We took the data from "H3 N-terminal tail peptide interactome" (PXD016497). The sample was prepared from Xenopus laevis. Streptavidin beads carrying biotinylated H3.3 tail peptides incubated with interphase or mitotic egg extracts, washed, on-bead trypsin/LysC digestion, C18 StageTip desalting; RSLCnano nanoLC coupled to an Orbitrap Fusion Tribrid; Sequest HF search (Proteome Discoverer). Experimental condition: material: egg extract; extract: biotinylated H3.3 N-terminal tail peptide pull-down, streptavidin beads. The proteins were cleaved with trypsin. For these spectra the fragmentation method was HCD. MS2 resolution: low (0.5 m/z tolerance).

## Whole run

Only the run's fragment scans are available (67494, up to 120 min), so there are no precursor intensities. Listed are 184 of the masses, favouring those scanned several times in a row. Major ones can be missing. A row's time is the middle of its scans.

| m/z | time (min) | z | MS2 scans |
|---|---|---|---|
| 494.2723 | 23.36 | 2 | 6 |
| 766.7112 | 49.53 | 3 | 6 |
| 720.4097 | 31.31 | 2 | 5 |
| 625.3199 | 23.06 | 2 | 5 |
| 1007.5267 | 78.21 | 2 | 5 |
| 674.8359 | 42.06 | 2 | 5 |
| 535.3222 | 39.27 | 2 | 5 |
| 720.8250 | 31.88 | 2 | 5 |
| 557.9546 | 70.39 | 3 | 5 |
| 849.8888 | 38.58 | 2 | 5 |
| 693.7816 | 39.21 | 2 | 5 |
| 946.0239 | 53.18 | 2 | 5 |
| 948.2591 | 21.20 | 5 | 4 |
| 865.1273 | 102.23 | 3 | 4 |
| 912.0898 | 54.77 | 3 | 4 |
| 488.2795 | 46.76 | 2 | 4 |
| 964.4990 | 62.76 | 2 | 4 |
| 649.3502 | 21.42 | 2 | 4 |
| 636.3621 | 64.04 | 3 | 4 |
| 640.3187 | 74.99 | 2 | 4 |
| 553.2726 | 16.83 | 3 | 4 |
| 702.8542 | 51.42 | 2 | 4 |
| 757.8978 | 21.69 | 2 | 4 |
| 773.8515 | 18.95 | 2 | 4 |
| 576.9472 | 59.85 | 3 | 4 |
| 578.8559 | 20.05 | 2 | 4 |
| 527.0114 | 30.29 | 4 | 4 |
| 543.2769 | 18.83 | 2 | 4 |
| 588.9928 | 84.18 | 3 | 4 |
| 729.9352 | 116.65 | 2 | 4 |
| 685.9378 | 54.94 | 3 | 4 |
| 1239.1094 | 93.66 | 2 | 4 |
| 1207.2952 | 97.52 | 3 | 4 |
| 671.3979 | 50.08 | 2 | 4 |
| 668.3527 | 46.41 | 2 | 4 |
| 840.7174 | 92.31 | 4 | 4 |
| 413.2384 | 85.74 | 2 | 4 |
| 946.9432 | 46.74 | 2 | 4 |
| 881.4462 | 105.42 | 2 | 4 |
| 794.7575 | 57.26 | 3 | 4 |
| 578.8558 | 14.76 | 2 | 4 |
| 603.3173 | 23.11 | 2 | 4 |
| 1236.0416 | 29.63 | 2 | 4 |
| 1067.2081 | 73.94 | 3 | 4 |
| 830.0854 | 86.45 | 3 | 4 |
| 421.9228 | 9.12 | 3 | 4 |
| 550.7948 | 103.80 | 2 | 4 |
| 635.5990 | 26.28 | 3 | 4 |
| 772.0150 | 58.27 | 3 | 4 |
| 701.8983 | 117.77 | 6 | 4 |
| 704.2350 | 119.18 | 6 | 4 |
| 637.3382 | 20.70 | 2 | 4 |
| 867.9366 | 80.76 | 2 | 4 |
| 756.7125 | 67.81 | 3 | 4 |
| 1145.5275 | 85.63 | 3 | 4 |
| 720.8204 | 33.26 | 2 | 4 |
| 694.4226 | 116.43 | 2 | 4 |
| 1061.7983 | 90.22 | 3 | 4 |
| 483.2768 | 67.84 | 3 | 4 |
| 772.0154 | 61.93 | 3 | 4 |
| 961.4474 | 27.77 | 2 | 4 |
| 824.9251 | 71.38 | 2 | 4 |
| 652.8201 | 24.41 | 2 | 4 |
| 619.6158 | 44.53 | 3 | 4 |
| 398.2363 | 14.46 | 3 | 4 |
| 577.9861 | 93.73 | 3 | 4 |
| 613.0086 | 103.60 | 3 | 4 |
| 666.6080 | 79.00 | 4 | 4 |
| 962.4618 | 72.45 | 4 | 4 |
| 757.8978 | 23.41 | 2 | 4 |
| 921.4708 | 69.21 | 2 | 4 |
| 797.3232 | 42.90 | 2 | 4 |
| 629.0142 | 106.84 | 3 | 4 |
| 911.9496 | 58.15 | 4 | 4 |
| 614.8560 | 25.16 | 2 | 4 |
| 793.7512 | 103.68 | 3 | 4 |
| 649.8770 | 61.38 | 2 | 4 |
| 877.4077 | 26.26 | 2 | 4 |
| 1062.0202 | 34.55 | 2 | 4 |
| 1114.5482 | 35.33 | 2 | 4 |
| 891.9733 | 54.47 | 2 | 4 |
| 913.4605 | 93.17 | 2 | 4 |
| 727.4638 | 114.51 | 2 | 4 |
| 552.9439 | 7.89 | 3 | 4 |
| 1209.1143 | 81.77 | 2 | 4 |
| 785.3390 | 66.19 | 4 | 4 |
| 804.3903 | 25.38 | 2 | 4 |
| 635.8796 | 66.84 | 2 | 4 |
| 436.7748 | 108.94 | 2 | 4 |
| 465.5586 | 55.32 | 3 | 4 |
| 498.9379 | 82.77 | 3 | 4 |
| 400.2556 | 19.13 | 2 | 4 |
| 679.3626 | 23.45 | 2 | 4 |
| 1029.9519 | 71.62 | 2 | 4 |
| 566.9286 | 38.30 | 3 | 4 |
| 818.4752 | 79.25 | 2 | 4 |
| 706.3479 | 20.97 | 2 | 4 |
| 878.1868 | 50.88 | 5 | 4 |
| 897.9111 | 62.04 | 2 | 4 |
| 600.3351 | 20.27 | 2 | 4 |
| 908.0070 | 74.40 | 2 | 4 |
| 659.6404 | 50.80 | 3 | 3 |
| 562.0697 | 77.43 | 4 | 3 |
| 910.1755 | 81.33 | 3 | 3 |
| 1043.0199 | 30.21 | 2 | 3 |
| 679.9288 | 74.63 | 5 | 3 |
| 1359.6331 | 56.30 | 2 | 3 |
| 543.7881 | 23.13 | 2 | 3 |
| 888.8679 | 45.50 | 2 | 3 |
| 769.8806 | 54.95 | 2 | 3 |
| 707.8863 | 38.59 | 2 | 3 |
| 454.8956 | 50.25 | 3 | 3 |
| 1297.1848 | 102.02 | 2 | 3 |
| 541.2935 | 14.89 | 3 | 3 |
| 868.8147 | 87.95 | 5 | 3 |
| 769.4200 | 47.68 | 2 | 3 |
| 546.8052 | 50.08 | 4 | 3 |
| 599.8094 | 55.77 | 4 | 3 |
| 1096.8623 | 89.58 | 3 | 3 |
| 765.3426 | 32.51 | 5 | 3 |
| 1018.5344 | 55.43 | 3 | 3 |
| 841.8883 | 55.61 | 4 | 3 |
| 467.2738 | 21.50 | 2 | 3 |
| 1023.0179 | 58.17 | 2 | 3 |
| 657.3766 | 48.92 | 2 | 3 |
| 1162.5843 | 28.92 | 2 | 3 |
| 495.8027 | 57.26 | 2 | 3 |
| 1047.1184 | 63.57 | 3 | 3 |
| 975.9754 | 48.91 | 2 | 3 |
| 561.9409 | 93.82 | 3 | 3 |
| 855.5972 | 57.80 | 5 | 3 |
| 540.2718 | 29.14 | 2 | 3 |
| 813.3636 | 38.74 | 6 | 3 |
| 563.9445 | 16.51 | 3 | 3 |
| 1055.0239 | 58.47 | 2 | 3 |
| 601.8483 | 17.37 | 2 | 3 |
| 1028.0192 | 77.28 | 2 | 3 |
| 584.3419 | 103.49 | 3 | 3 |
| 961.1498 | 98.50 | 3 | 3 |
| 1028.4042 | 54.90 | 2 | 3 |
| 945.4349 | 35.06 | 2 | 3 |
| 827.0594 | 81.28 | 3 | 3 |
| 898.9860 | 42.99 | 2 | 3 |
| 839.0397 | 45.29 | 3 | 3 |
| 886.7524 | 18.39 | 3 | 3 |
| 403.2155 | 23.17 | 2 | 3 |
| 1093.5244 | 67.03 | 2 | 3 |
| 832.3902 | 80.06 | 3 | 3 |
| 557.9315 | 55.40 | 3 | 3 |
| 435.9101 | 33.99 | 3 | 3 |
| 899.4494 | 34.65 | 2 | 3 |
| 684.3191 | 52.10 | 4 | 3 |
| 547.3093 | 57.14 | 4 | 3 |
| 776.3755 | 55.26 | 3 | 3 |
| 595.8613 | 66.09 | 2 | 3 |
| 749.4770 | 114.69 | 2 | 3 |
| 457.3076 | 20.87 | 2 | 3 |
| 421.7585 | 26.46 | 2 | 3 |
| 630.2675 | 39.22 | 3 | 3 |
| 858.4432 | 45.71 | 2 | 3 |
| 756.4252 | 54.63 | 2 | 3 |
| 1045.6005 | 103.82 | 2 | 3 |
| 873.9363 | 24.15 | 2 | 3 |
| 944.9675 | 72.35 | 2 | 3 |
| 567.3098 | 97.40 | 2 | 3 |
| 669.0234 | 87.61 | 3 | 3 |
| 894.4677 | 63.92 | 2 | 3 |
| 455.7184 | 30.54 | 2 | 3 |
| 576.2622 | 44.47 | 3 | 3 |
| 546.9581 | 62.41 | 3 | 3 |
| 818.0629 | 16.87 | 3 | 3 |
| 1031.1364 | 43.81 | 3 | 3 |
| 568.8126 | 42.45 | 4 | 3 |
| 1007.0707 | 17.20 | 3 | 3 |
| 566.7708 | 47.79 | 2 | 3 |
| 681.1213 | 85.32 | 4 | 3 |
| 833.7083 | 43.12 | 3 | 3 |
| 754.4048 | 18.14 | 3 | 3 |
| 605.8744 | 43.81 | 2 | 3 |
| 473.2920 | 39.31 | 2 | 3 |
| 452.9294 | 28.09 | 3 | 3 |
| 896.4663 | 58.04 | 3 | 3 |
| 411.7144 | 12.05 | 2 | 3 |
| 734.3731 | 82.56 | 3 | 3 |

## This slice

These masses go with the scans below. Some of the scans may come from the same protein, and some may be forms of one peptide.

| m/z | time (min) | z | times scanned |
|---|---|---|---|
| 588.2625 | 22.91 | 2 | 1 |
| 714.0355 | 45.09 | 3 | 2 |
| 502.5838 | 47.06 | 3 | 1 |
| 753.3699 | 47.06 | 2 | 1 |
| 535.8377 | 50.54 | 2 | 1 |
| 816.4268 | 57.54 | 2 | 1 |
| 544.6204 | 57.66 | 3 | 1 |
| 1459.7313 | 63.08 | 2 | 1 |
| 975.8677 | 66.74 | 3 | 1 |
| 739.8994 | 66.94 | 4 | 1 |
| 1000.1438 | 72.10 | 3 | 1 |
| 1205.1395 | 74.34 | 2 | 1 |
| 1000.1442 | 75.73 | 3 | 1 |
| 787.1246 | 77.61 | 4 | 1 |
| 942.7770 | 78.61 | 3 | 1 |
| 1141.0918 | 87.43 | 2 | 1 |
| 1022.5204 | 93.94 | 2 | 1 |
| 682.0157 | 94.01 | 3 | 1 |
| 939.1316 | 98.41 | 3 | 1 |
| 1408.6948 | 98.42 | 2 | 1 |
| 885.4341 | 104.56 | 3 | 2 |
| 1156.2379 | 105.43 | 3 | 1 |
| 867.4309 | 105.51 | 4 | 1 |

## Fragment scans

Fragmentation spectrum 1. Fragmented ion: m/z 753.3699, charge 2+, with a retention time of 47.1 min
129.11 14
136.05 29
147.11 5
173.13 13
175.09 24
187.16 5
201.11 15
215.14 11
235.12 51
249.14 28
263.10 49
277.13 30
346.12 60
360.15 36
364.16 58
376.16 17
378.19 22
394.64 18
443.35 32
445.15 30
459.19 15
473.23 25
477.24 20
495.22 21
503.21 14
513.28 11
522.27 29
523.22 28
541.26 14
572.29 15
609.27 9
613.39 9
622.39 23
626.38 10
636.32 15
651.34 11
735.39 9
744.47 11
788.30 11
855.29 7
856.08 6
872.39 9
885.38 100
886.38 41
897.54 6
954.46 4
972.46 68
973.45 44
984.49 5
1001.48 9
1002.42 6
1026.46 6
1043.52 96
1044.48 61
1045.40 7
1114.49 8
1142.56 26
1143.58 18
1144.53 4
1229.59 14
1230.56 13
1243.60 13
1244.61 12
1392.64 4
Labelled peaks:
m/z 175.09: y1 +R
m/z 522.27: y4 +FVT
m/z 651.34: y5 +E
m/z 788.30: y6 +H
m/z 394.64: y6 2+
m/z 885.38: y7 +P
m/z 443.35: y7 2+
m/z 972.46: y8 +S
m/z 1043.52: y9 +A
m/z 1142.56: y10 +V
m/z 572.29: y10 2+
m/z 1243.60: y11 +T
m/z 622.39: y11 2+
m/z 263.10: b2 +DF
m/z 364.16: b3 +T
m/z 855.29: b8
m/z 984.49: b9 +E
m/z 1230.56: b11 +FV
m/z 954.46: y8-H2O
m/z 1026.46: y9-NH3
m/z 513.28: y9-H2O 2+
m/z 613.39: y11-H2O 2+
m/z 346.12: b3-H2O
m/z 445.15: b4-H2O
m/z 1114.49: b10-NH3
m/z 235.12: a2
m/z 744.47: p-H2O 2+
m/z 886.38: y7 isotope
m/z 973.45: y8 isotope
m/z 1044.48: y9 isotope
m/z 1143.58: y10 isotope
m/z 1244.61: y11 isotope
Rank 1: DFTVASPHEFVTR (high, 99%)

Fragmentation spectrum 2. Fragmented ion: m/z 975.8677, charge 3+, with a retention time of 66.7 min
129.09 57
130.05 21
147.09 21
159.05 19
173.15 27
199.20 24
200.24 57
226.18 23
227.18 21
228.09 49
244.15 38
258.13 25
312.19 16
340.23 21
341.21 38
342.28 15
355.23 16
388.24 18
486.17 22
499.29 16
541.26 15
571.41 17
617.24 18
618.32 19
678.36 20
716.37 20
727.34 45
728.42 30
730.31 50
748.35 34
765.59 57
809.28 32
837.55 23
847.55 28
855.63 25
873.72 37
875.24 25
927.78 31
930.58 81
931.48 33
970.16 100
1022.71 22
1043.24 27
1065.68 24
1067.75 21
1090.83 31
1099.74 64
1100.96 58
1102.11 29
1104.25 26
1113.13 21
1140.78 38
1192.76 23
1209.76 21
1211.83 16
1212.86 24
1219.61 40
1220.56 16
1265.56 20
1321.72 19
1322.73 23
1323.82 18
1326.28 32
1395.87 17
Labelled peaks:
m/z 147.09: y1 +K
m/z 388.24: y3 +LQ
m/z 727.34: y6 +PEL
m/z 1065.68: y9 +PKL
m/z 1395.87: y12 +SEN
m/z 765.59: b7
m/z 1022.71: b9 +WA
m/z 1265.56: b11 +GW
m/z 1322.73: b12 +G
m/z 730.31: b13 2+ +H
m/z 873.72: b16 2+ +ASE
m/z 1326.28: b24 2+
m/z 258.13: y2-NH3
m/z 129.09: a1 or y1-H2O
m/z 809.28: b15 2+ or b22 3+
m/z 970.16: p-H2O 3+
m/z 159.05: imm W
m/z 1323.82: b12 isotope
Rank 1: RIPVQ[+0.9840]AVWAGWGHASENPKLPELLQK (medium, 80%) or RIPVQAVWAGWGHASENPKLPELLQK at M+1 (very low, 5%)

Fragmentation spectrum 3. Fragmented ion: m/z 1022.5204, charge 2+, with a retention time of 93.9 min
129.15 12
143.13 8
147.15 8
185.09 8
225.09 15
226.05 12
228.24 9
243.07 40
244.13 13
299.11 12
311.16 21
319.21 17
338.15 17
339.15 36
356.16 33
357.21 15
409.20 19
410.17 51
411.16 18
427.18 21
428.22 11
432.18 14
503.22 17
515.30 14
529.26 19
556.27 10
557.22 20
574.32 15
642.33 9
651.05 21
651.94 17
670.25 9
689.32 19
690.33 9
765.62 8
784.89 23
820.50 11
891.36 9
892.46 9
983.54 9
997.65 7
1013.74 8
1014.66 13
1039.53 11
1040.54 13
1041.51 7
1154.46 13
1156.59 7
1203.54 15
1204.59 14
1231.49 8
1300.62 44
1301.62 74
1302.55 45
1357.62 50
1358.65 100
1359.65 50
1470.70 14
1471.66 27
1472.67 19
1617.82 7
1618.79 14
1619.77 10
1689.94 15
Labelled peaks:
m/z 147.15: y1 +K
m/z 319.21: y3 +GD
m/z 432.18: y4 +L
m/z 503.22: y5 +A
m/z 689.32: y6 +W
m/z 820.50: y7 +M
m/z 891.36: y8 +A
m/z 1203.54: y11 +PSQ
m/z 1300.62: y12 +P
m/z 651.05: y12 2+
m/z 1357.62: y13 +G
m/z 1470.70: y14 +L
m/z 1617.82: y15 +F
m/z 243.07: b2 +QN
m/z 356.16: b3 +I
m/z 427.18: b4 +A
m/z 574.32: b5 +F
m/z 129.15: y1-H2O
m/z 225.09: b2-H2O
m/z 338.15: b3-H2O
m/z 339.15: b3-NH3
m/z 409.20: b4-H2O
m/z 410.17: b4-NH3
m/z 556.27: b5-H2O
m/z 557.22: b5-NH3
m/z 997.65: a10
m/z 670.25: b6-NH3 or y13-H2O 2+
m/z 1013.74: p-H2O 2+
m/z 411.16: b4-NH3 isotope
m/z 690.33: y6 isotope
Rank 1: QNIAFLGPPSQAMWALGDK (high, 99%)

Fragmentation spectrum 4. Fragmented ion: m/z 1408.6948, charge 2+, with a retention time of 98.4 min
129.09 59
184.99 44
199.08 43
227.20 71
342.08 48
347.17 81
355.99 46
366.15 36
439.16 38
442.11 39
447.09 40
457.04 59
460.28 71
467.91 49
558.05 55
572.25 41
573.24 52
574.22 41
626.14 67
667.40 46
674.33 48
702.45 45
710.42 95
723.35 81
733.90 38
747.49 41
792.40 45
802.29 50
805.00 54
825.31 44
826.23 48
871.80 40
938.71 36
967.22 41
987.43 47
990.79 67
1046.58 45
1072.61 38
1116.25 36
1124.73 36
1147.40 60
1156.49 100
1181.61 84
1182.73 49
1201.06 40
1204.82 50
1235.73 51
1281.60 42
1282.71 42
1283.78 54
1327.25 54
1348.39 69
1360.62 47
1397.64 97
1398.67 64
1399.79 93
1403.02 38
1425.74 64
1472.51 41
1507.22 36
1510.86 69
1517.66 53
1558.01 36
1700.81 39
Labelled peaks:
m/z 347.17: y3 +AEK
m/z 460.28: y4 +I
m/z 573.24: y5 +L
m/z 710.42: y6 +H
m/z 825.31: y7 +D
m/z 1124.73: y9 +WL
m/z 1181.61: y10 +G
m/z 1282.71: y11 +T
m/z 1397.64: y12 +D
m/z 1510.86: y13 +I
m/z 227.20: b2 +LL
m/z 129.09: y1-H2O
m/z 199.08: a2
m/z 1182.73: y10 isotope
m/z 1398.67: y12 isotope
Rank 1: LLETESFQNNEIDTGWLDHLIAEK at M+1 (high, 98%)

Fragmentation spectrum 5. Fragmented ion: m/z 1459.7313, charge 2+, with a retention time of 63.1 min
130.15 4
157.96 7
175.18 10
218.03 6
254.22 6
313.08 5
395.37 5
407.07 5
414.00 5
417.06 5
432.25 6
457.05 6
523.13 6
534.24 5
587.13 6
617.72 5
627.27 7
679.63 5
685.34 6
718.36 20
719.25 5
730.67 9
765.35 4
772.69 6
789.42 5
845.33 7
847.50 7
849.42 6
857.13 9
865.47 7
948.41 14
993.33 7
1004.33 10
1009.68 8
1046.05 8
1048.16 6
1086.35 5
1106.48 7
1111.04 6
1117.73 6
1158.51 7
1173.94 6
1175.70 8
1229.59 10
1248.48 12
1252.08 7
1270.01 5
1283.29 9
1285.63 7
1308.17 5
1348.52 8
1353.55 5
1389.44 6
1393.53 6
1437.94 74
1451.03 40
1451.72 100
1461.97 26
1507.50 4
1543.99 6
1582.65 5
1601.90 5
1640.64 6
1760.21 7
Labelled peaks:
m/z 175.18: y1 +R
m/z 407.07: y3 +TM
m/z 718.36: y6 +PLT
m/z 847.50: y7 +E
m/z 948.41: y8 +T
m/z 1461.97: y13
m/z 254.22: b2-NH3
m/z 1229.59: a12
m/z 1451.03: p-H2O 2+
m/z 719.25: y6 isotope
Rank 1: RNSQTSLGSQTPSLSSLPETEPLTTMR (fairly high, 90%)

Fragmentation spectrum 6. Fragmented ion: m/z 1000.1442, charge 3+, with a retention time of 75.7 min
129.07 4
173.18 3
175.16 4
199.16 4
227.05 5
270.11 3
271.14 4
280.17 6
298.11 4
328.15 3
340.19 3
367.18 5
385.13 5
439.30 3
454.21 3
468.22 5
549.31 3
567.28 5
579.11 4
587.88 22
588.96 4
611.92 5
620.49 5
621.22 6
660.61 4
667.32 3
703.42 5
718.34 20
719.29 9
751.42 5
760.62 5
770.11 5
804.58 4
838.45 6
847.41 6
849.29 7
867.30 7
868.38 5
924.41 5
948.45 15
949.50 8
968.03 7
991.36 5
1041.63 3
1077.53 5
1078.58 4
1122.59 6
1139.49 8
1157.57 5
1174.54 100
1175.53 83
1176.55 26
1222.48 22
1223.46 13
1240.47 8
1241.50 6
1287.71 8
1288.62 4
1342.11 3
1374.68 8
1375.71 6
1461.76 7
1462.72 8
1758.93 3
Against scan 5, this peptide measures about 79.96 Da heavier. The peaks in common include scan 5's y1, y6, y7, y8 and y13.
Labelled peaks:
m/z 175.16: y1 +R
m/z 621.22: y5
m/z 718.34: y6 +P
m/z 847.41: y7 +E
m/z 948.45: y8 +T
m/z 1077.53: y9 +E
m/z 1174.54: y10 +P
m/z 587.88: y10 2+
m/z 1374.68: y12 +SL
m/z 1461.76: y13 +S
m/z 1758.93: y16 +PSL
m/z 271.14: b2 +RN
m/z 667.32: b5 +S[+79.9663]QT
m/z 867.30: b7 +SL
m/z 924.41: b8 +G
m/z 1139.49: b10 +SQ
m/z 1240.47: b11 +T
m/z 340.19: b3-H3PO4
m/z 468.22: b4-H3PO4
m/z 849.29: b7-H2O
m/z 385.13: b7-H3PO4 2+
m/z 1222.48: b11-H2O
m/z 620.49: b12-H3PO4 2+
m/z 129.07: a1
m/z 719.29: y6 isotope
m/z 868.38: b7 isotope
m/z 949.50: y8 isotope
m/z 1078.58: y9 isotope
m/z 1175.53: y10 isotope
m/z 1241.50: b11 isotope
m/z 1375.71: y12 isotope
Rank 1: RNS[+79.9663]QTSLGSQTPSLSSLPETEPLTTMR (fairly high, 85%) or RNSQT[+79.9663]SLGSQTPSLSSLPETEPLTTMR (very low, 10%)

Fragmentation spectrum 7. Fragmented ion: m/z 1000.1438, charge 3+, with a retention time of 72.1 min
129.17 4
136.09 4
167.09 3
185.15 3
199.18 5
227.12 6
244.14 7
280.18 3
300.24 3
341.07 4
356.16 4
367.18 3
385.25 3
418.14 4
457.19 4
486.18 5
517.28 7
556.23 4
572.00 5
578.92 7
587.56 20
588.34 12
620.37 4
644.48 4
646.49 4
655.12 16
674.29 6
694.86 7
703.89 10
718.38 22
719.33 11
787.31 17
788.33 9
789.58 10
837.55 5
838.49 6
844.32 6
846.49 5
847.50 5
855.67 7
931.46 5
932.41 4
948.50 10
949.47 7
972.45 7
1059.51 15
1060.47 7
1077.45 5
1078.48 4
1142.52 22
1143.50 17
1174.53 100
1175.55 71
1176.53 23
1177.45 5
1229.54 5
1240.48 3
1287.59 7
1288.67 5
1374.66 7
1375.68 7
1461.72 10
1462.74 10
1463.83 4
The same precursor as scan 6, but 4 min earlier. A modification may sit on another residue here, which would move the fragments between the two sites. Recurring here: that scan's b11, y6, y8, y9, y10, y12 and y13.
Labelled peaks:
m/z 718.38: y6
m/z 948.50: y8 +TE
m/z 1077.45: y9 +E
m/z 1174.53: y10 +P
m/z 644.48: y11 2+ +L
m/z 1374.66: y12 +S
m/z 1461.72: y13 +S
m/z 136.09: b2 2+ +RN
m/z 486.18: b4 +SQ
m/z 674.29: b6 +TS
m/z 787.31: b7 +L
m/z 844.32: b8 +G
m/z 1059.51: b10 +SQ
m/z 1240.48: b11 +T[+79.9663]
m/z 341.07: b3-NH3
m/z 1142.52: b11-H3PO4
m/z 572.00: b11-H3PO4 2+
m/z 620.37: b12-H3PO4 2+
m/z 703.89: b13-H2O 2+
m/z 129.17: a1
m/z 719.33: y6 isotope
m/z 788.33: b7 isotope
m/z 949.47: y8 isotope
m/z 1078.48: y9 isotope
m/z 1143.50: b11-H3PO4 isotope
m/z 1175.55: y10 isotope
m/z 1375.68: y12 isotope
m/z 1462.74: y13 isotope
Rank 1: RNSQTSLGSQT[+79.9663]PSLSSLPETEPLTTMR (medium, 80%) or RNSQTSLGS[+79.9663]QTPSLSSLPETEPLTTMR (very low, 10%) or RNSQTSLGSQTPS[+79.9663]LSSLPETEPLTTMR (very low, 10%)

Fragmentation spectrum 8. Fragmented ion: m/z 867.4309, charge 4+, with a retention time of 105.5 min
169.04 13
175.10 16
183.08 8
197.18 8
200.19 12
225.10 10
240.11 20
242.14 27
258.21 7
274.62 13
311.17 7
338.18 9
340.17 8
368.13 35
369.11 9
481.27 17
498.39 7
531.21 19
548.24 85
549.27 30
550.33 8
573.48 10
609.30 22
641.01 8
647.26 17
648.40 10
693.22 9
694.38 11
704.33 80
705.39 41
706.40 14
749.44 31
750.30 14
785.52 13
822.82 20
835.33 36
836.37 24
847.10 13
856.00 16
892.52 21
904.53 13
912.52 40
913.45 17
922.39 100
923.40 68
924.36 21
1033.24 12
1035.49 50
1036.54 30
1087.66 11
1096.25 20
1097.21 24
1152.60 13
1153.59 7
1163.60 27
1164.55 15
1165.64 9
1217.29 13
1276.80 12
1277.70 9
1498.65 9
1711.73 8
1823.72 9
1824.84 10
Labelled peaks:
m/z 175.10: y1 +R
m/z 338.18: y2 +Y
m/z 548.24: y4 +PL
m/z 274.62: y4 2+
m/z 647.26: y5 +V
m/z 835.33: y7 +MG
m/z 922.39: y8 +S
m/z 1035.49: y9 +I
m/z 1163.60: y10 +Q
m/z 1276.80: y11 +L
m/z 822.82: y15 2+
m/z 242.14: b2 +LQ
m/z 749.44: b13 2+
m/z 856.00: b15 2+ +VN
m/z 1823.72: b16 +L
m/z 912.52: b16 2+
m/z 1096.25: b20 2+
m/z 1152.60: b21 2+ +L
m/z 531.21: y4-NH3
m/z 225.10: b2-NH3
m/z 704.33: y6 or b6
m/z 549.27: y4 isotope
m/z 836.37: y7 isotope
m/z 923.40: y8 isotope
m/z 1036.54: y9 isotope
m/z 1164.55: y10 isotope
m/z 1277.70: y11 isotope
m/z 1824.84: b16 isotope
Rank 1: LQVEHPCT[-18.0106]EM[+15.9949]ICDVNLPAAQLQISMGVPLYR (very low, 10%) or LQVEHPCTEM[+15.9949]ICD[-18.0106]VNLPAAQLQISMGVPLYR (very low, 10%) or LQVE[-18.0106]HPCTEM[+15.9949]ICDVNLPAAQLQISMGVPLYR (very low, 5%) or LQVEHPCTE[-18.0106]M[+15.9949]ICDVNLPAAQLQISMGVPLYR (very low, 5%)

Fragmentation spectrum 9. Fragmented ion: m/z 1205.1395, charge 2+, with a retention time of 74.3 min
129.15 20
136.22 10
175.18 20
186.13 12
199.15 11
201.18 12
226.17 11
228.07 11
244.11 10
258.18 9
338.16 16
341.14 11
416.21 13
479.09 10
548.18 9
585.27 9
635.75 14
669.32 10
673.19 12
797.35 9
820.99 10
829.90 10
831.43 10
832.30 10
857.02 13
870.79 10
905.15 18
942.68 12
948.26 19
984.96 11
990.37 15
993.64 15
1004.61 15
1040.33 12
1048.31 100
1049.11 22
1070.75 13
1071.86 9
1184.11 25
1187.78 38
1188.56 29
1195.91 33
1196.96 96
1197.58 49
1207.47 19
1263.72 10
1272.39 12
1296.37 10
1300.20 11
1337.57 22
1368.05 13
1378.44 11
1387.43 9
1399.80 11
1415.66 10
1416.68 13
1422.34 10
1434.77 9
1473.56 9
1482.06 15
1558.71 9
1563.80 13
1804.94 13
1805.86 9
Labelled peaks:
m/z 175.18: y1 +R
m/z 942.68: y8
m/z 1070.75: y9 +Q
m/z 1416.68: y12 +MNT
m/z 1563.80: y13 +F
m/z 1048.31: y17 2+
m/z 993.64: b8
m/z 948.26: b16 2+
m/z 1004.61: b17 2+ +L
m/z 1399.80: y12-NH3
m/z 1195.91: p-H2O 2+
m/z 1071.86: y9 isotope
Rank 1: KADREVFFMNTQSIVQLVQR (fairly high, 90%)

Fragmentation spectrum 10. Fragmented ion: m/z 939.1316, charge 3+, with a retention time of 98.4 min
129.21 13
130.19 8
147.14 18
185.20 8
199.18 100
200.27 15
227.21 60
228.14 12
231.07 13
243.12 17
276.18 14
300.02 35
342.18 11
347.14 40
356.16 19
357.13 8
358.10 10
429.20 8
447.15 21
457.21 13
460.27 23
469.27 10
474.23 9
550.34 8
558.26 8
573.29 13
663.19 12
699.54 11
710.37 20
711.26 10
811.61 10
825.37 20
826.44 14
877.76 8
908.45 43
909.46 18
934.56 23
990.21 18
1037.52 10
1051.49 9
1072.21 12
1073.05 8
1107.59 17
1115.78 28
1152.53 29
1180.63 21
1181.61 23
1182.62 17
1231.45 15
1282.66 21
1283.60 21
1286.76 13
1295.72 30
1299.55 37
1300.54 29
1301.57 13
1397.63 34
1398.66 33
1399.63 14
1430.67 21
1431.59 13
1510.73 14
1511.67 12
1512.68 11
Labelled peaks:
m/z 147.14: y1 +K
m/z 276.18: y2 +E
m/z 347.14: y3 +A
m/z 460.27: y4 +I
m/z 573.29: y5 +L
m/z 710.37: y6 +H
m/z 825.37: y7 +D
m/z 1181.61: y10 +GWL
m/z 1282.66: y11 +T
m/z 1397.63: y12 +D
m/z 699.54: y12 2+
m/z 1510.73: y13 +I
m/z 877.76: y15 2+ +NE
m/z 934.56: y16 2+ +N
m/z 1072.21: y18 2+ +FQ
m/z 1115.78: y19 2+ +S
m/z 227.21: b2 +LL
m/z 356.16: b3 +E
m/z 457.21: b4 +T
m/z 1107.59: y9-NH3
m/z 811.61: y14-H2O 2+
m/z 199.18: a2
m/z 429.20: a4
m/z 558.26: a5
m/z 711.26: y6 isotope
m/z 1182.62: y10 isotope
m/z 1283.60: y11 isotope
m/z 1398.66: y12 isotope
m/z 1511.67: y13 isotope
Rank 1: LLETESFQNNEIDTGWLDHLIAEK (high, 99%)

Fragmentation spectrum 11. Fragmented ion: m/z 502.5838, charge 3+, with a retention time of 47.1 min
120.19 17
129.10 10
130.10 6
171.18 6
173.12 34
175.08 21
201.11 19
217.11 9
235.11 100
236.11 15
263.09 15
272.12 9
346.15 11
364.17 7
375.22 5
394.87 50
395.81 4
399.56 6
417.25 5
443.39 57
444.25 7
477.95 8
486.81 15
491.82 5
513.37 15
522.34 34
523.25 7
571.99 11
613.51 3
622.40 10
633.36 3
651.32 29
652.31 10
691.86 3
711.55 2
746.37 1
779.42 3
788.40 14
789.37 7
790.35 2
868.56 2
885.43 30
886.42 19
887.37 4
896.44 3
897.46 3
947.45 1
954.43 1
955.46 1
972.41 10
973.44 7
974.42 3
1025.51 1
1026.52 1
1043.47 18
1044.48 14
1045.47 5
The same neutral mass as scan 1, at another charge and at about the same time. The peaks in common include that scan's y6, y6 2+, y7, y7 2+, y8, y9, y10 2+ and y11 2+.
Labelled peaks:
m/z 175.08: y1 +R
m/z 375.22: y3 +VT
m/z 651.32: y5 +EF
m/z 788.40: y6 +H
m/z 394.87: y6 2+
m/z 885.43: y7 +P
m/z 443.39: y7 2+
m/z 972.41: y8 +S
m/z 486.81: y8 2+
m/z 1043.47: y9 +A
m/z 571.99: y10 2+ +V
m/z 622.40: y11 2+ +T
m/z 263.09: b2 +DF
m/z 364.17: b3 +T
m/z 633.36: y5-H2O
m/z 513.37: y9-H2O 2+
m/z 346.15: b3-H2O
m/z 235.11: a2
m/z 522.34: y4 or y9 2+
m/z 120.19: imm F
m/z 652.31: y5 isotope
m/z 789.37: y6 isotope
m/z 886.42: y7 isotope
m/z 973.44: y8 isotope
m/z 1044.48: y9 isotope
Rank 1: DFTVASPHEFVTR (high, 99%)

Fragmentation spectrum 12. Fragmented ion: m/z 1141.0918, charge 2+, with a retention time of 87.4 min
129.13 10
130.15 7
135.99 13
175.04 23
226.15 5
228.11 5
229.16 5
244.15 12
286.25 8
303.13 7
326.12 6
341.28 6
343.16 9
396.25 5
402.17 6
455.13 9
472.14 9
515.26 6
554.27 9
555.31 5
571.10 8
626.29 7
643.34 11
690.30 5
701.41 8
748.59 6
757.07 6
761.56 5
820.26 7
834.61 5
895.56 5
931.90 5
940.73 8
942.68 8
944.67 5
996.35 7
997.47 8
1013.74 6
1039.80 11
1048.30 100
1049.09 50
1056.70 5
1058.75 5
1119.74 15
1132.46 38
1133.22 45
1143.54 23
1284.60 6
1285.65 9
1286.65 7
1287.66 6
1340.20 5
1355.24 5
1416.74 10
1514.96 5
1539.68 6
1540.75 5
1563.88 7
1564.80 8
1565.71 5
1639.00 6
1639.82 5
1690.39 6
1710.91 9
Relative to scan 9, the neutral mass is about 128.10 Da lighter. Shared peaks include scan 9's y1, y8, y12, y13 and y17 2+.
Labelled peaks:
m/z 175.04: y1 +R
m/z 303.13: y2 +Q
m/z 402.17: y3 +V
m/z 515.26: y4 +L
m/z 643.34: y5 +Q
m/z 942.68: y8 +SIV
m/z 1285.65: y11 +NTQ
m/z 1416.74: y12 +M
m/z 1563.88: y13 +F
m/z 1710.91: y14 +F
m/z 1048.30: y17 2+ +REV
m/z 343.16: b3 +ADR
m/z 472.14: b4 +E
m/z 571.10: b5 +V
m/z 996.35: b8 +FFM
m/z 1539.68: b13
m/z 626.29: y5-NH3
m/z 326.12: b3-NH3
m/z 455.13: b4-NH3
m/z 554.27: b5-NH3
m/z 701.41: b6-NH3
m/z 690.30: a6
m/z 1132.46: p-H2O 2+
m/z 1286.65: y11 isotope
m/z 1540.75: b13 isotope
m/z 1564.80: y13 isotope
Rank 1: ADREVFFMNTQSIVQLVQR (high, 99%)

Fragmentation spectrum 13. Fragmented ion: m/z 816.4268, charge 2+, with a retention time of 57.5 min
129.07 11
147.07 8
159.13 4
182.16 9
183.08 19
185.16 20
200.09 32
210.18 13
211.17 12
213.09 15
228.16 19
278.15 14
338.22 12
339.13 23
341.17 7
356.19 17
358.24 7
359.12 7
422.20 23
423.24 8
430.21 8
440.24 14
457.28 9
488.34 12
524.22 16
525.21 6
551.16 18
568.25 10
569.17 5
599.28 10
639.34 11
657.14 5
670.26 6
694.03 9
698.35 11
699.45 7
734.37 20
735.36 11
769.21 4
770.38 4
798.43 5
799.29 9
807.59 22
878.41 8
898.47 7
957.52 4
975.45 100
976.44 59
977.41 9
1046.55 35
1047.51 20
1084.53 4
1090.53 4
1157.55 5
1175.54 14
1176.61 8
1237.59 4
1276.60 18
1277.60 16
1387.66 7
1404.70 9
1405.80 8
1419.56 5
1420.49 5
Labelled peaks:
m/z 147.07: y1 +K
m/z 278.15: y2 +M
m/z 524.22: y4 +FV
m/z 734.37: y6 +PI
m/z 878.41: y8 +GS
m/z 975.45: y9 +P
m/z 488.34: y9 2+
m/z 1046.55: y10 +A
m/z 1175.54: y11 +E
m/z 1276.60: y12 +T
m/z 1404.70: y13 +Q
m/z 228.16: b2 +QV
m/z 356.19: b3 +Q
m/z 457.28: b4 +T
m/z 657.14: b6 +EA
m/z 898.47: b9 +PGS
m/z 129.07: y1-H2O
m/z 359.12: y3-H2O
m/z 957.52: y9-H2O
m/z 1157.55: y11-H2O
m/z 1387.66: y13-NH3
m/z 694.03: y13-H2O 2+
m/z 210.18: b2-H2O
m/z 338.22: b3-H2O
m/z 339.13: b3-NH3
m/z 568.25: b5-H2O
m/z 639.34: b6-H2O
m/z 1090.53: b11-H2O
m/z 1237.59: b12-H2O
m/z 200.09: a2
m/z 440.24: b4-NH3 or y8 2+
m/z 807.59: p-H2O 2+
m/z 525.21: y4 isotope
m/z 735.36: y6 isotope
m/z 976.44: y9 isotope
m/z 1047.51: y10 isotope
m/z 1176.61: y11 isotope
m/z 1277.60: y12 isotope
m/z 1405.80: y13 isotope
Rank 1: QVQTEAPGSPIFVMK (high, 99%)

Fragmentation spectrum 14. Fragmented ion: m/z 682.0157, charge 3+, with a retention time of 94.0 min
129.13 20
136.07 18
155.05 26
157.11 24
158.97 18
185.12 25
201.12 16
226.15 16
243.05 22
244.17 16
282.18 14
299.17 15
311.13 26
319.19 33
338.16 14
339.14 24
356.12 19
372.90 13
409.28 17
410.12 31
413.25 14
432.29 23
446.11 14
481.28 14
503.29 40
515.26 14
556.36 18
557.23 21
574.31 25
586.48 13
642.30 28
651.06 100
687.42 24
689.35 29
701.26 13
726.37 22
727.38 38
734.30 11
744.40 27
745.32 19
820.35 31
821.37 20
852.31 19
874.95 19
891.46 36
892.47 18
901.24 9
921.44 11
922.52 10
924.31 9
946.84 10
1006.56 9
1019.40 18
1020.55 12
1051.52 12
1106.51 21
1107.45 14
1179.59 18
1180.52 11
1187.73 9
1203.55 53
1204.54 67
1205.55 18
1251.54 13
Same neutral mass as scan 3, at another charge and at about the same time. Shared peaks include that scan's y3, y4, y5, y6, y7, y8, y11 and y12 2+.
Labelled peaks:
m/z 319.19: y3 +GDK
m/z 432.29: y4 +L
m/z 503.29: y5 +A
m/z 689.35: y6 +W
m/z 820.35: y7 +M
m/z 891.46: y8 +A
m/z 1019.40: y9 +Q
m/z 1106.51: y10 +S
m/z 1203.55: y11 +P
m/z 651.06: y12 2+ +P
m/z 243.05: b2 +QN
m/z 356.12: b3 +I
m/z 574.31: b5 +AF
m/z 687.42: b6 +L
m/z 744.40: b7 +G
m/z 129.13: y1-H2O
m/z 338.16: b3-H2O
m/z 339.14: b3-NH3
m/z 556.36: b5-H2O
m/z 557.23: b5-NH3
m/z 726.37: b7-H2O
m/z 158.97: imm W
m/z 821.37: y7 isotope
m/z 892.47: y8 isotope
m/z 1020.55: y9 isotope
m/z 1107.45: y10 isotope
Rank 1: QNIAFLGPPSQAMWALGDK (high, 99%)

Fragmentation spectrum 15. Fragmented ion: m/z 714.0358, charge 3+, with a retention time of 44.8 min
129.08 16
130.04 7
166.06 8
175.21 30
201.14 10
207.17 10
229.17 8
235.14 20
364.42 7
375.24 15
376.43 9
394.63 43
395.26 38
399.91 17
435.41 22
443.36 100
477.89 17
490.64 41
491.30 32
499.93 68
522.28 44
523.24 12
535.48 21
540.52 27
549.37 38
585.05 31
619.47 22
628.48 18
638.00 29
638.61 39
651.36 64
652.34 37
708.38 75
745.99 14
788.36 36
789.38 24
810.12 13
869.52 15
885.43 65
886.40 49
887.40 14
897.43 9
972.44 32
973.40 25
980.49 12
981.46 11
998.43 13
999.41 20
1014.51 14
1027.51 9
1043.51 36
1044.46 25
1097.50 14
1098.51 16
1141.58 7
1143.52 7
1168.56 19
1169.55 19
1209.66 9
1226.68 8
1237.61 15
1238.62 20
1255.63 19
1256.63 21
Compared with scan 11, this peptide measures about 634.36 Da heavier. Shared peaks include scan 11's y3, y5, y6, y6 2+, y7, y7 2+, y8 and y9. Moved by the same mass: scan 11's b2 to 897.43 (b7 here), b3 to 998.43 (b8 here).
Labelled peaks:
m/z 175.21: y1 +R
m/z 375.24: y3 +VT
m/z 522.28: y4 +F
m/z 651.36: y5 +E
m/z 788.36: y6 +H
m/z 394.63: y6 2+
m/z 885.43: y7 +P
m/z 443.36: y7 2+
m/z 972.44: y8 +S
m/z 1043.51: y9 +A
m/z 638.00: y16 3+
m/z 229.17: b2 +LD
m/z 897.43: b7
m/z 998.43: b8 +T
m/z 499.93: b8 2+
m/z 1097.50: b9 +V
m/z 549.37: b9 2+
m/z 1168.56: b10 +A
m/z 585.05: b10 2+
m/z 1255.63: b11 +S
m/z 628.48: b11 2+
m/z 810.12: b14 2+ +PHE
m/z 1226.68: y11-NH3
m/z 980.49: b8-H2O
m/z 1237.61: b11-H2O
m/z 1238.62: b11-NH3
m/z 619.47: b11-H2O 2+
m/z 201.14: a2
m/z 540.52: b14 3+ or b9-H2O 2+
m/z 708.38: p-H2O 3+
m/z 523.24: y4 isotope
m/z 1044.46: y9 isotope
Rank 1: LDLHRDFTVASPHEFVTR (high, 99%)

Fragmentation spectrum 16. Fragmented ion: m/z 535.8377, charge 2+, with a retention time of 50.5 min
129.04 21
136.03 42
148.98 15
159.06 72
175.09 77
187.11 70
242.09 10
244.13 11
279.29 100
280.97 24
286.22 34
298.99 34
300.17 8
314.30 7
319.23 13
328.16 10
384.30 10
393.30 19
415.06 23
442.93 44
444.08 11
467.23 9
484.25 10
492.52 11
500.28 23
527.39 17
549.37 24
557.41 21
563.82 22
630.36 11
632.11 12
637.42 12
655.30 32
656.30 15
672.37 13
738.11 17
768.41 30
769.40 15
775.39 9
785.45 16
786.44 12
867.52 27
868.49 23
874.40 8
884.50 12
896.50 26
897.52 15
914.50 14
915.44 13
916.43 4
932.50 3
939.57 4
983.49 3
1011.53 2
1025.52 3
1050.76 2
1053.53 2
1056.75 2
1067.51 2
Labelled peaks:
m/z 175.09: y1 +R
m/z 557.41: y4 +LLR
m/z 279.29: y4 2+
m/z 672.37: y5 +D
m/z 785.45: y6 +L
m/z 393.30: y6 2+
m/z 884.50: y7 +V
m/z 442.93: y7 2+
m/z 983.49: y8 +V
m/z 492.52: y8 2+
m/z 187.11: b2 +SV
m/z 286.22: b3 +V
m/z 896.50: b8
m/z 314.30: y2-NH3
m/z 867.52: y7-NH3
m/z 159.06: a2
m/z 897.52: b8 isotope
Rank 1: SVVLDLLRR (high, 99%)

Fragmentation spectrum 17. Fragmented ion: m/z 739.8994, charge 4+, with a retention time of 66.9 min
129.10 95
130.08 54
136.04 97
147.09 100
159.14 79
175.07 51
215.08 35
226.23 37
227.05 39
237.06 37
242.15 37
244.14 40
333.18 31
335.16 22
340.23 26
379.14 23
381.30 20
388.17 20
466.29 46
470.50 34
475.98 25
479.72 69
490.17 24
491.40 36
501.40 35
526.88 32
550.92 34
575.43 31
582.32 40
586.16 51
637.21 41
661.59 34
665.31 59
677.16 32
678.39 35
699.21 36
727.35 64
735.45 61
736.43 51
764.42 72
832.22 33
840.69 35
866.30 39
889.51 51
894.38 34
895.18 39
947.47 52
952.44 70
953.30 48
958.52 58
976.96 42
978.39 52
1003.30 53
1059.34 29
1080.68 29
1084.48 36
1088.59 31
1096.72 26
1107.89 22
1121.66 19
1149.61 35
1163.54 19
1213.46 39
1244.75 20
Labelled peaks:
m/z 147.09: y1 +K
m/z 388.17: y3 +LQ
m/z 501.40: y4 +L
m/z 727.35: y6 +PE
m/z 952.44: y17 2+
m/z 1096.72: y19 2+ +W[+31.9898]A
m/z 466.29: b4
m/z 665.31: b6 +QA
m/z 333.18: b6 2+
m/z 764.42: b7 +V
m/z 889.51: b16 2+
m/z 1059.34: b19 2+ +NPK
m/z 242.15: a2
m/z 129.10: a1 or y1-H2O
m/z 735.45: p-H2O 4+
m/z 159.14: imm W
Rank 1: RIPVQAVW[+31.9898]AGWGHASENPKLPELLQK (medium, 65%) or RIPVQAVWAGW[+31.9898]GHASENPKLPELLQK (very low, 15%)

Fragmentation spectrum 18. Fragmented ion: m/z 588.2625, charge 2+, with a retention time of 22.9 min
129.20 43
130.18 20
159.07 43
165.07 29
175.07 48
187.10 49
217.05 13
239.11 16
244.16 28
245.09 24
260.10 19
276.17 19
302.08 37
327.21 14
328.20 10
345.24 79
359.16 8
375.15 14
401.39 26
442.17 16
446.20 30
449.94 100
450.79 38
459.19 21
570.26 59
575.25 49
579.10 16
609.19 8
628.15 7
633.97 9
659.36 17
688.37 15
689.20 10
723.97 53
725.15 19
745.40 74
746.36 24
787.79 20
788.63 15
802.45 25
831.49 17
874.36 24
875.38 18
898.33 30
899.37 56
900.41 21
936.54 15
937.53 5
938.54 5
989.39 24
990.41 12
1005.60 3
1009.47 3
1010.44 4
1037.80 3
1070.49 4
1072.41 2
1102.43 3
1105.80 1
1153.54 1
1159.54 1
Labelled peaks:
m/z 175.07: y1 +R
m/z 375.15: y3 +AE
m/z 446.20: y4 +A
m/z 575.25: y5 +E
m/z 688.37: y6 +L
m/z 745.40: y7 +G
m/z 874.36: y8 +E
m/z 989.39: y9 +D
m/z 187.10: b2 +DA
m/z 302.08: b3 +D
m/z 159.07: a2
m/z 579.10: p-H2O 2+
m/z 746.36: y7 isotope
m/z 990.41: y9 isotope
Rank 1: DADEGLEAAER (high, 99%)

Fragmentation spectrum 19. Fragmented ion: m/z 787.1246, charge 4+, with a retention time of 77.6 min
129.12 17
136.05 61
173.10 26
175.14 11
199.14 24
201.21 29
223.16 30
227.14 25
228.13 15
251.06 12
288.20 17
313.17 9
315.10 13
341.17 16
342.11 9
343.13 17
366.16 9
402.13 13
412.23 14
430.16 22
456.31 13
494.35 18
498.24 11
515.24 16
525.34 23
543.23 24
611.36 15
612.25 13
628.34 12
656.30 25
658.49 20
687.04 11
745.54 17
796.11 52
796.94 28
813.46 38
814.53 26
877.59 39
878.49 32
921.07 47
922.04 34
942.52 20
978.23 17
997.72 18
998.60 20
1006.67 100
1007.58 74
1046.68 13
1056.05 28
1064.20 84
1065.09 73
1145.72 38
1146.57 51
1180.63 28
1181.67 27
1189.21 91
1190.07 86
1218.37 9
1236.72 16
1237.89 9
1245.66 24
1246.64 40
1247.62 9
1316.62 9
Labelled peaks:
m/z 175.14: y1 +R
m/z 494.35: y3 +RY
m/z 745.54: y11 2+
m/z 796.11: y12 2+ +T
m/z 877.59: y13 2+ +Y
m/z 921.07: y14 2+ +S
m/z 978.23: y15 2+ +N
m/z 1006.67: y16 2+ +G
m/z 1064.20: y17 2+ +D
m/z 1145.72: y18 2+ +Y
m/z 1189.21: y19 2+ +S
m/z 1245.66: y20 2+ +L
m/z 201.21: b2 +LS
m/z 430.16: b5 +DGG
m/z 543.23: b6 +L
m/z 656.30: b7 +L
m/z 1236.72: y20-H2O 2+
m/z 412.23: b5-H2O
m/z 525.34: b6-H2O
m/z 173.10: a2
m/z 288.20: a3
m/z 515.24: a6
m/z 628.34: a7
m/z 136.05: imm Y
Rank 1: LSDGGLLLSYDGNSYTTYMKEEVDRYR (high, 99%)

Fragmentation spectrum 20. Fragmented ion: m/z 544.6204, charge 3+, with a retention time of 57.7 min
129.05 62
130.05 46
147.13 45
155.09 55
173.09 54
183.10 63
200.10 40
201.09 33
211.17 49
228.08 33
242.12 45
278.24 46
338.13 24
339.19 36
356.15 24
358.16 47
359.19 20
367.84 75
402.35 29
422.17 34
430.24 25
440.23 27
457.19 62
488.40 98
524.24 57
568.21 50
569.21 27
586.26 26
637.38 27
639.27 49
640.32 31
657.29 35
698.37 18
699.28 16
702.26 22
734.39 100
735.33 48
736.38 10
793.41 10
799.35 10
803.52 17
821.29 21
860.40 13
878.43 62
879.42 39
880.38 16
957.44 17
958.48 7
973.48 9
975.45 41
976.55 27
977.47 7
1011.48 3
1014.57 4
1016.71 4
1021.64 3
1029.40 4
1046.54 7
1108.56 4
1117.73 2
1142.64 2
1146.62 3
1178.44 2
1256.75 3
The same neutral mass as scan 13, in a different charge state and at about the same time. Shared peaks include scan 13's y1, y2, y4, y6, y8, y9, y9 2+ and y10.
Labelled peaks:
m/z 147.13: y1 +K
m/z 278.24: y2 +M
m/z 524.24: y4 +FV
m/z 637.38: y5 +I
m/z 734.39: y6 +P
m/z 367.84: y6 2+
m/z 821.29: y7 +S
m/z 878.43: y8 +G
m/z 975.45: y9 +P
m/z 488.40: y9 2+
m/z 1046.54: y10 +A
m/z 228.08: b2 +QV
m/z 356.15: b3 +Q
m/z 457.19: b4 +T
m/z 586.26: b5 +E
m/z 657.29: b6 +A
m/z 1108.56: b11
m/z 129.05: y1-H2O
m/z 402.35: y7-H2O 2+
m/z 860.40: y8-H2O
m/z 957.44: y9-H2O
m/z 338.13: b3-H2O
m/z 568.21: b5-H2O
m/z 793.41: b8-H2O
m/z 200.10: a2
m/z 440.23: y8 2+ or b4-NH3
m/z 639.27: y12 2+ or b6-H2O
m/z 735.33: y6 isotope
m/z 879.42: y8 isotope
m/z 976.55: y9 isotope
Rank 1: QVQTEAPGSPIFVMK (high, 99%)

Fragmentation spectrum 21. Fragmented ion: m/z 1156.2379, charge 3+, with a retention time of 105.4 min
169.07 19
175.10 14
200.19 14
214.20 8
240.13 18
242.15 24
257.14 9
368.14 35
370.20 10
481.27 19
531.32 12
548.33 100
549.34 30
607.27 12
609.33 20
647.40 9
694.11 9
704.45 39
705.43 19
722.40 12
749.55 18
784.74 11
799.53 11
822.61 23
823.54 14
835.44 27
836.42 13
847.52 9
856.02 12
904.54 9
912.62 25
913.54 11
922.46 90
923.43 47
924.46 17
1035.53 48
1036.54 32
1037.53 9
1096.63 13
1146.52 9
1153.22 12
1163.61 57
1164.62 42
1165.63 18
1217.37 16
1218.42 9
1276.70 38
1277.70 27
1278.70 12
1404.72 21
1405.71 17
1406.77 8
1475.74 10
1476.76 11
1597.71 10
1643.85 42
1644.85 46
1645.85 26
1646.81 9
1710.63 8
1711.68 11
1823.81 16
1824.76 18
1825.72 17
Labelled peaks:
m/z 175.10: y1 +R
m/z 548.33: y4 +PLY
m/z 647.40: y5 +V
m/z 835.44: y7 +MG
m/z 922.46: y8 +S
m/z 1035.53: y9 +I
m/z 1163.61: y10 +Q
m/z 1276.70: y11 +L
m/z 1404.72: y12 +Q
m/z 1475.74: y13 +A
m/z 1643.85: y15 +PA
m/z 822.61: y15 2+
m/z 242.15: b2 +LQ
m/z 607.27: b5 +VEH
m/z 749.55: b13 2+
m/z 1710.63: b15 +VN
m/z 856.02: b15 2+
m/z 1823.81: b16 +L
m/z 912.62: b16 2+
m/z 531.32: y4-NH3
m/z 1146.52: y10-NH3
m/z 214.20: a2
m/z 704.45: y6 or b6
m/z 549.34: y4 isotope
m/z 836.42: y7 isotope
m/z 923.43: y8 isotope
m/z 1036.54: y9 isotope
m/z 1164.62: y10 isotope
m/z 1277.70: y11 isotope
m/z 1405.71: y12 isotope
m/z 1476.76: y13 isotope
m/z 1644.85: y15 isotope
m/z 1711.68: b15 isotope
m/z 1824.76: b16 isotope
Rank 1: LQVEHPCTEM[+15.9949]ICD[-18.0106]VNLPAAQLQISMGVPLYR (low, 60%) or LQVEHPCT[-18.0106]EM[+15.9949]ICDVNLPAAQLQISMGVPLYR (very low, 15%) or LQVEHPCTE[-18.0106]M[+15.9949]ICDVNLPAAQLQISMGVPLYR (very low, 10%)

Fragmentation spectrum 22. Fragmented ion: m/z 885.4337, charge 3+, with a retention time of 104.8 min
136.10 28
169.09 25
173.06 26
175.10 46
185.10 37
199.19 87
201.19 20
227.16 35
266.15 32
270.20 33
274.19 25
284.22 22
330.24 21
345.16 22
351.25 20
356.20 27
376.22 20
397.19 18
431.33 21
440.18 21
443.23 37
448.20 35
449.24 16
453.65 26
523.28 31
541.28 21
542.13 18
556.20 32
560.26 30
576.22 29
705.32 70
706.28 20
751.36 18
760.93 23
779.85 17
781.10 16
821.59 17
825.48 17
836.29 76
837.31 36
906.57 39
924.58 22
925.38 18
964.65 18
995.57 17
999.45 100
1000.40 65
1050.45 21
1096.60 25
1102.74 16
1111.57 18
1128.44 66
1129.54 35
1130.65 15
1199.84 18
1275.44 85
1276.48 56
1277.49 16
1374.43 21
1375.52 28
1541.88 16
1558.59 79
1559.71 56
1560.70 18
Labelled peaks:
m/z 175.10: y1 +R
m/z 274.19: y2 +V
m/z 345.16: y3 +A
m/z 173.06: y3 2+
m/z 448.20: y4 +C
m/z 576.22: y5 +Q
m/z 705.32: y6 +E
m/z 836.29: y7 +M
m/z 999.45: y8 +Y
m/z 1128.44: y9 +E
m/z 1275.44: y10 +F
m/z 1374.43: y11 +V
m/z 1558.59: y13 +PS
m/z 779.85: y13 2+
m/z 1050.45: y19 2+
m/z 227.16: b2 +II
m/z 356.20: b3 +E
m/z 556.20: b5 +EA
m/z 825.48: b8 +PAT
m/z 924.58: b9 +V
m/z 995.57: b10 +A
m/z 1096.60: b11 +T
m/z 199.19: a2
m/z 136.10: imm Y
m/z 706.28: y6 isotope
m/z 837.31: y7 isotope
m/z 1000.40: y8 isotope
m/z 1129.54: y9 isotope
m/z 1276.48: y10 isotope
m/z 1559.71: y13 isotope
Rank 1: IIEEAPATVATPSVFEYMEQCAVR (high, 99%)

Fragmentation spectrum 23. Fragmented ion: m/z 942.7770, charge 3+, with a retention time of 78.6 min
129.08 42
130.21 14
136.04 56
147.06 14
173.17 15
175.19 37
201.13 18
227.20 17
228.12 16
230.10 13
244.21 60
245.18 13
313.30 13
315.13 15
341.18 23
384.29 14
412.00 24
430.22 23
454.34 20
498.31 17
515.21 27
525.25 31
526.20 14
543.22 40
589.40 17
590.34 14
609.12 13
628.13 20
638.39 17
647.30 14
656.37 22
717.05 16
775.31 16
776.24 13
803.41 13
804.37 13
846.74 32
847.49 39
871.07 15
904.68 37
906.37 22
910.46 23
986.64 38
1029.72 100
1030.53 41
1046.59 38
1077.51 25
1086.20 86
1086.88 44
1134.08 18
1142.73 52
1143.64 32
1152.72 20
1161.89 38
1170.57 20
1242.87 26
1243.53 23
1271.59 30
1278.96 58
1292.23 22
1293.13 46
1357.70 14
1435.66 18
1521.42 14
Against scan 19, the neutral mass is about 319.16 Da lighter. Recurring here: that scan's b2, b5, b6, b7 and y1. Shifted by that mass, divided by the ion's charge: scan 19's y16 2+ to 846.74 (y14 2+ here), y17 2+ to 904.68 (y15 2+ here), y19 2+ to 1029.72 (y17 2+ here), y20 2+ to 1086.20 (y18 2+ here).
Labelled peaks:
m/z 175.19: y1 +R
m/z 647.30: y5
m/z 775.31: y6 +K
m/z 906.37: y7 +M
m/z 1170.57: y9 +TY
m/z 1271.59: y10 +T
m/z 846.74: y14 2+
m/z 904.68: y15 2+ +D
m/z 1029.72: y17 2+ +SY
m/z 1086.20: y18 2+ +L
m/z 1142.73: y19 2+ +L
m/z 201.13: b2 +LS
m/z 430.22: b5 +DGG
m/z 543.22: b6 +L
m/z 656.37: b7 +L
m/z 525.25: b6-H2O
m/z 638.39: b7-H2O
m/z 173.17: a2
m/z 515.21: a6
m/z 136.04: imm Y
m/z 526.20: b6-H2O isotope
Rank 1: LSDGGLLLSYDGNSYTTYMKEEVDR (high, 99%)

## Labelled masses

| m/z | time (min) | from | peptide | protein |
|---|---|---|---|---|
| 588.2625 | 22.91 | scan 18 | DADEGLEAAER | acetyl-CoA carboxylase (A0A1L8HZX3) |
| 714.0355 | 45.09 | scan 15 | LDLHRDFTVASPHEFVTR | acetyl-CoA carboxylase (A0A1L8HZX3) |
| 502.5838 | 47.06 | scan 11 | DFTVASPHEFVTR | acetyl-CoA carboxylase (A0A1L8HZX3) |
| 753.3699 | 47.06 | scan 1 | DFTVASPHEFVTR | acetyl-CoA carboxylase (A0A1L8HZX3) |
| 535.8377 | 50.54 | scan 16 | SVVLDLLRR | acetyl-CoA carboxylase (A0A1L8HZX3) |
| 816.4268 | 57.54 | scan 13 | QVQTEAPGSPIFVMK | acetyl-CoA carboxylase (A0A1L8HZX3) |
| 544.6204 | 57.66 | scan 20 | QVQTEAPGSPIFVMK | acetyl-CoA carboxylase (A0A1L8HZX3) |
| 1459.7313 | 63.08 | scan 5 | RNSQTSLGSQTPSLSSLPETEPLTTMR | acetyl-CoA carboxylase (A0A1L8HZX3) |
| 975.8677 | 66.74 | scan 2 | RIPVQ[+0.9840]AVWAGWGHASENPKLPELLQK (uncertain) | acetyl-CoA carboxylase (A0A1L8HZX3) |
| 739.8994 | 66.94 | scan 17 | RIPVQAVW[+31.9898]AGWGHASENPKLPELLQK (site uncertain) | acetyl-CoA carboxylase (A0A1L8HZX3) |
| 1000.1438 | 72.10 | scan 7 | RNSQTSLGSQT[+79.9663]PSLSSLPETEPLTTMR (site uncertain) | acetyl-CoA carboxylase (A0A1L8HZX3) |
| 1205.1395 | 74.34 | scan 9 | KADREVFFMNTQSIVQLVQR | acetyl-CoA carboxylase (A0A1L8HZX3) |
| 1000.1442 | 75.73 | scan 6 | RNS[+79.9663]QTSLGSQTPSLSSLPETEPLTTMR (site uncertain) | acetyl-CoA carboxylase (A0A1L8HZX3) |
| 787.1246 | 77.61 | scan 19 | LSDGGLLLSYDGNSYTTYMKEEVDRYR | acetyl-CoA carboxylase (A0A1L8HZX3) |
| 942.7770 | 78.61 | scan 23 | LSDGGLLLSYDGNSYTTYMKEEVDR | acetyl-CoA carboxylase (A0A1L8HZX3) |
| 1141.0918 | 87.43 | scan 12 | ADREVFFMNTQSIVQLVQR | acetyl-CoA carboxylase (A0A1L8HZX3) |
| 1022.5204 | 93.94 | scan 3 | QNIAFLGPPSQAMWALGDK | acetyl-CoA carboxylase (A0A1L8HZX3) |
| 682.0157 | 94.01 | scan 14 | QNIAFLGPPSQAMWALGDK | acetyl-CoA carboxylase (A0A1L8HZX3) |
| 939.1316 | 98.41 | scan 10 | LLETESFQNNEIDTGWLDHLIAEK | acetyl-CoA carboxylase (A0A1L8HZX3) |
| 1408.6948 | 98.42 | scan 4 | LLETESFQNNEIDTGWLDHLIAEK at M+1 | acetyl-CoA carboxylase (A0A1L8HZX3) |
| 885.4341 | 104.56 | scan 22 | IIEEAPATVATPSVFEYMEQCAVR | acetyl-CoA carboxylase (A0A1L8HZX3) |
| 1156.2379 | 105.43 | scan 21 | LQVEHPCTEM[+15.9949]ICD[-18.0106]VNLPAAQLQISMGVPLYR (site uncertain) | acetyl-CoA carboxylase (A0A1L8HZX3) |
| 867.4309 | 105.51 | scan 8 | LQVEHPCT[-18.0106]EM[+15.9949]ICDVNLPAAQLQISMGVPLYR (only a guess) | acetyl-CoA carboxylase (A0A1L8HZX3), if the peptide is right |

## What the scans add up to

- Scans 1, 2, 3, 4, 5, 6, 7, 9, 10, 11, 12, 13, 14, 15, 16, 17, 18, 19, 20, 21, 22 and 23: 15 peptides of acetyl-CoA carboxylase (LOC108715603, A0A1L8HZX3). These scans cover residues 152-178, 196-213, 301-345, 396-406, 439-453, 490-513, 545-575, 700-723, 812-838, 1058-1077 and 1088-1096 of its 2426 residues. Scan 8 may belong here too.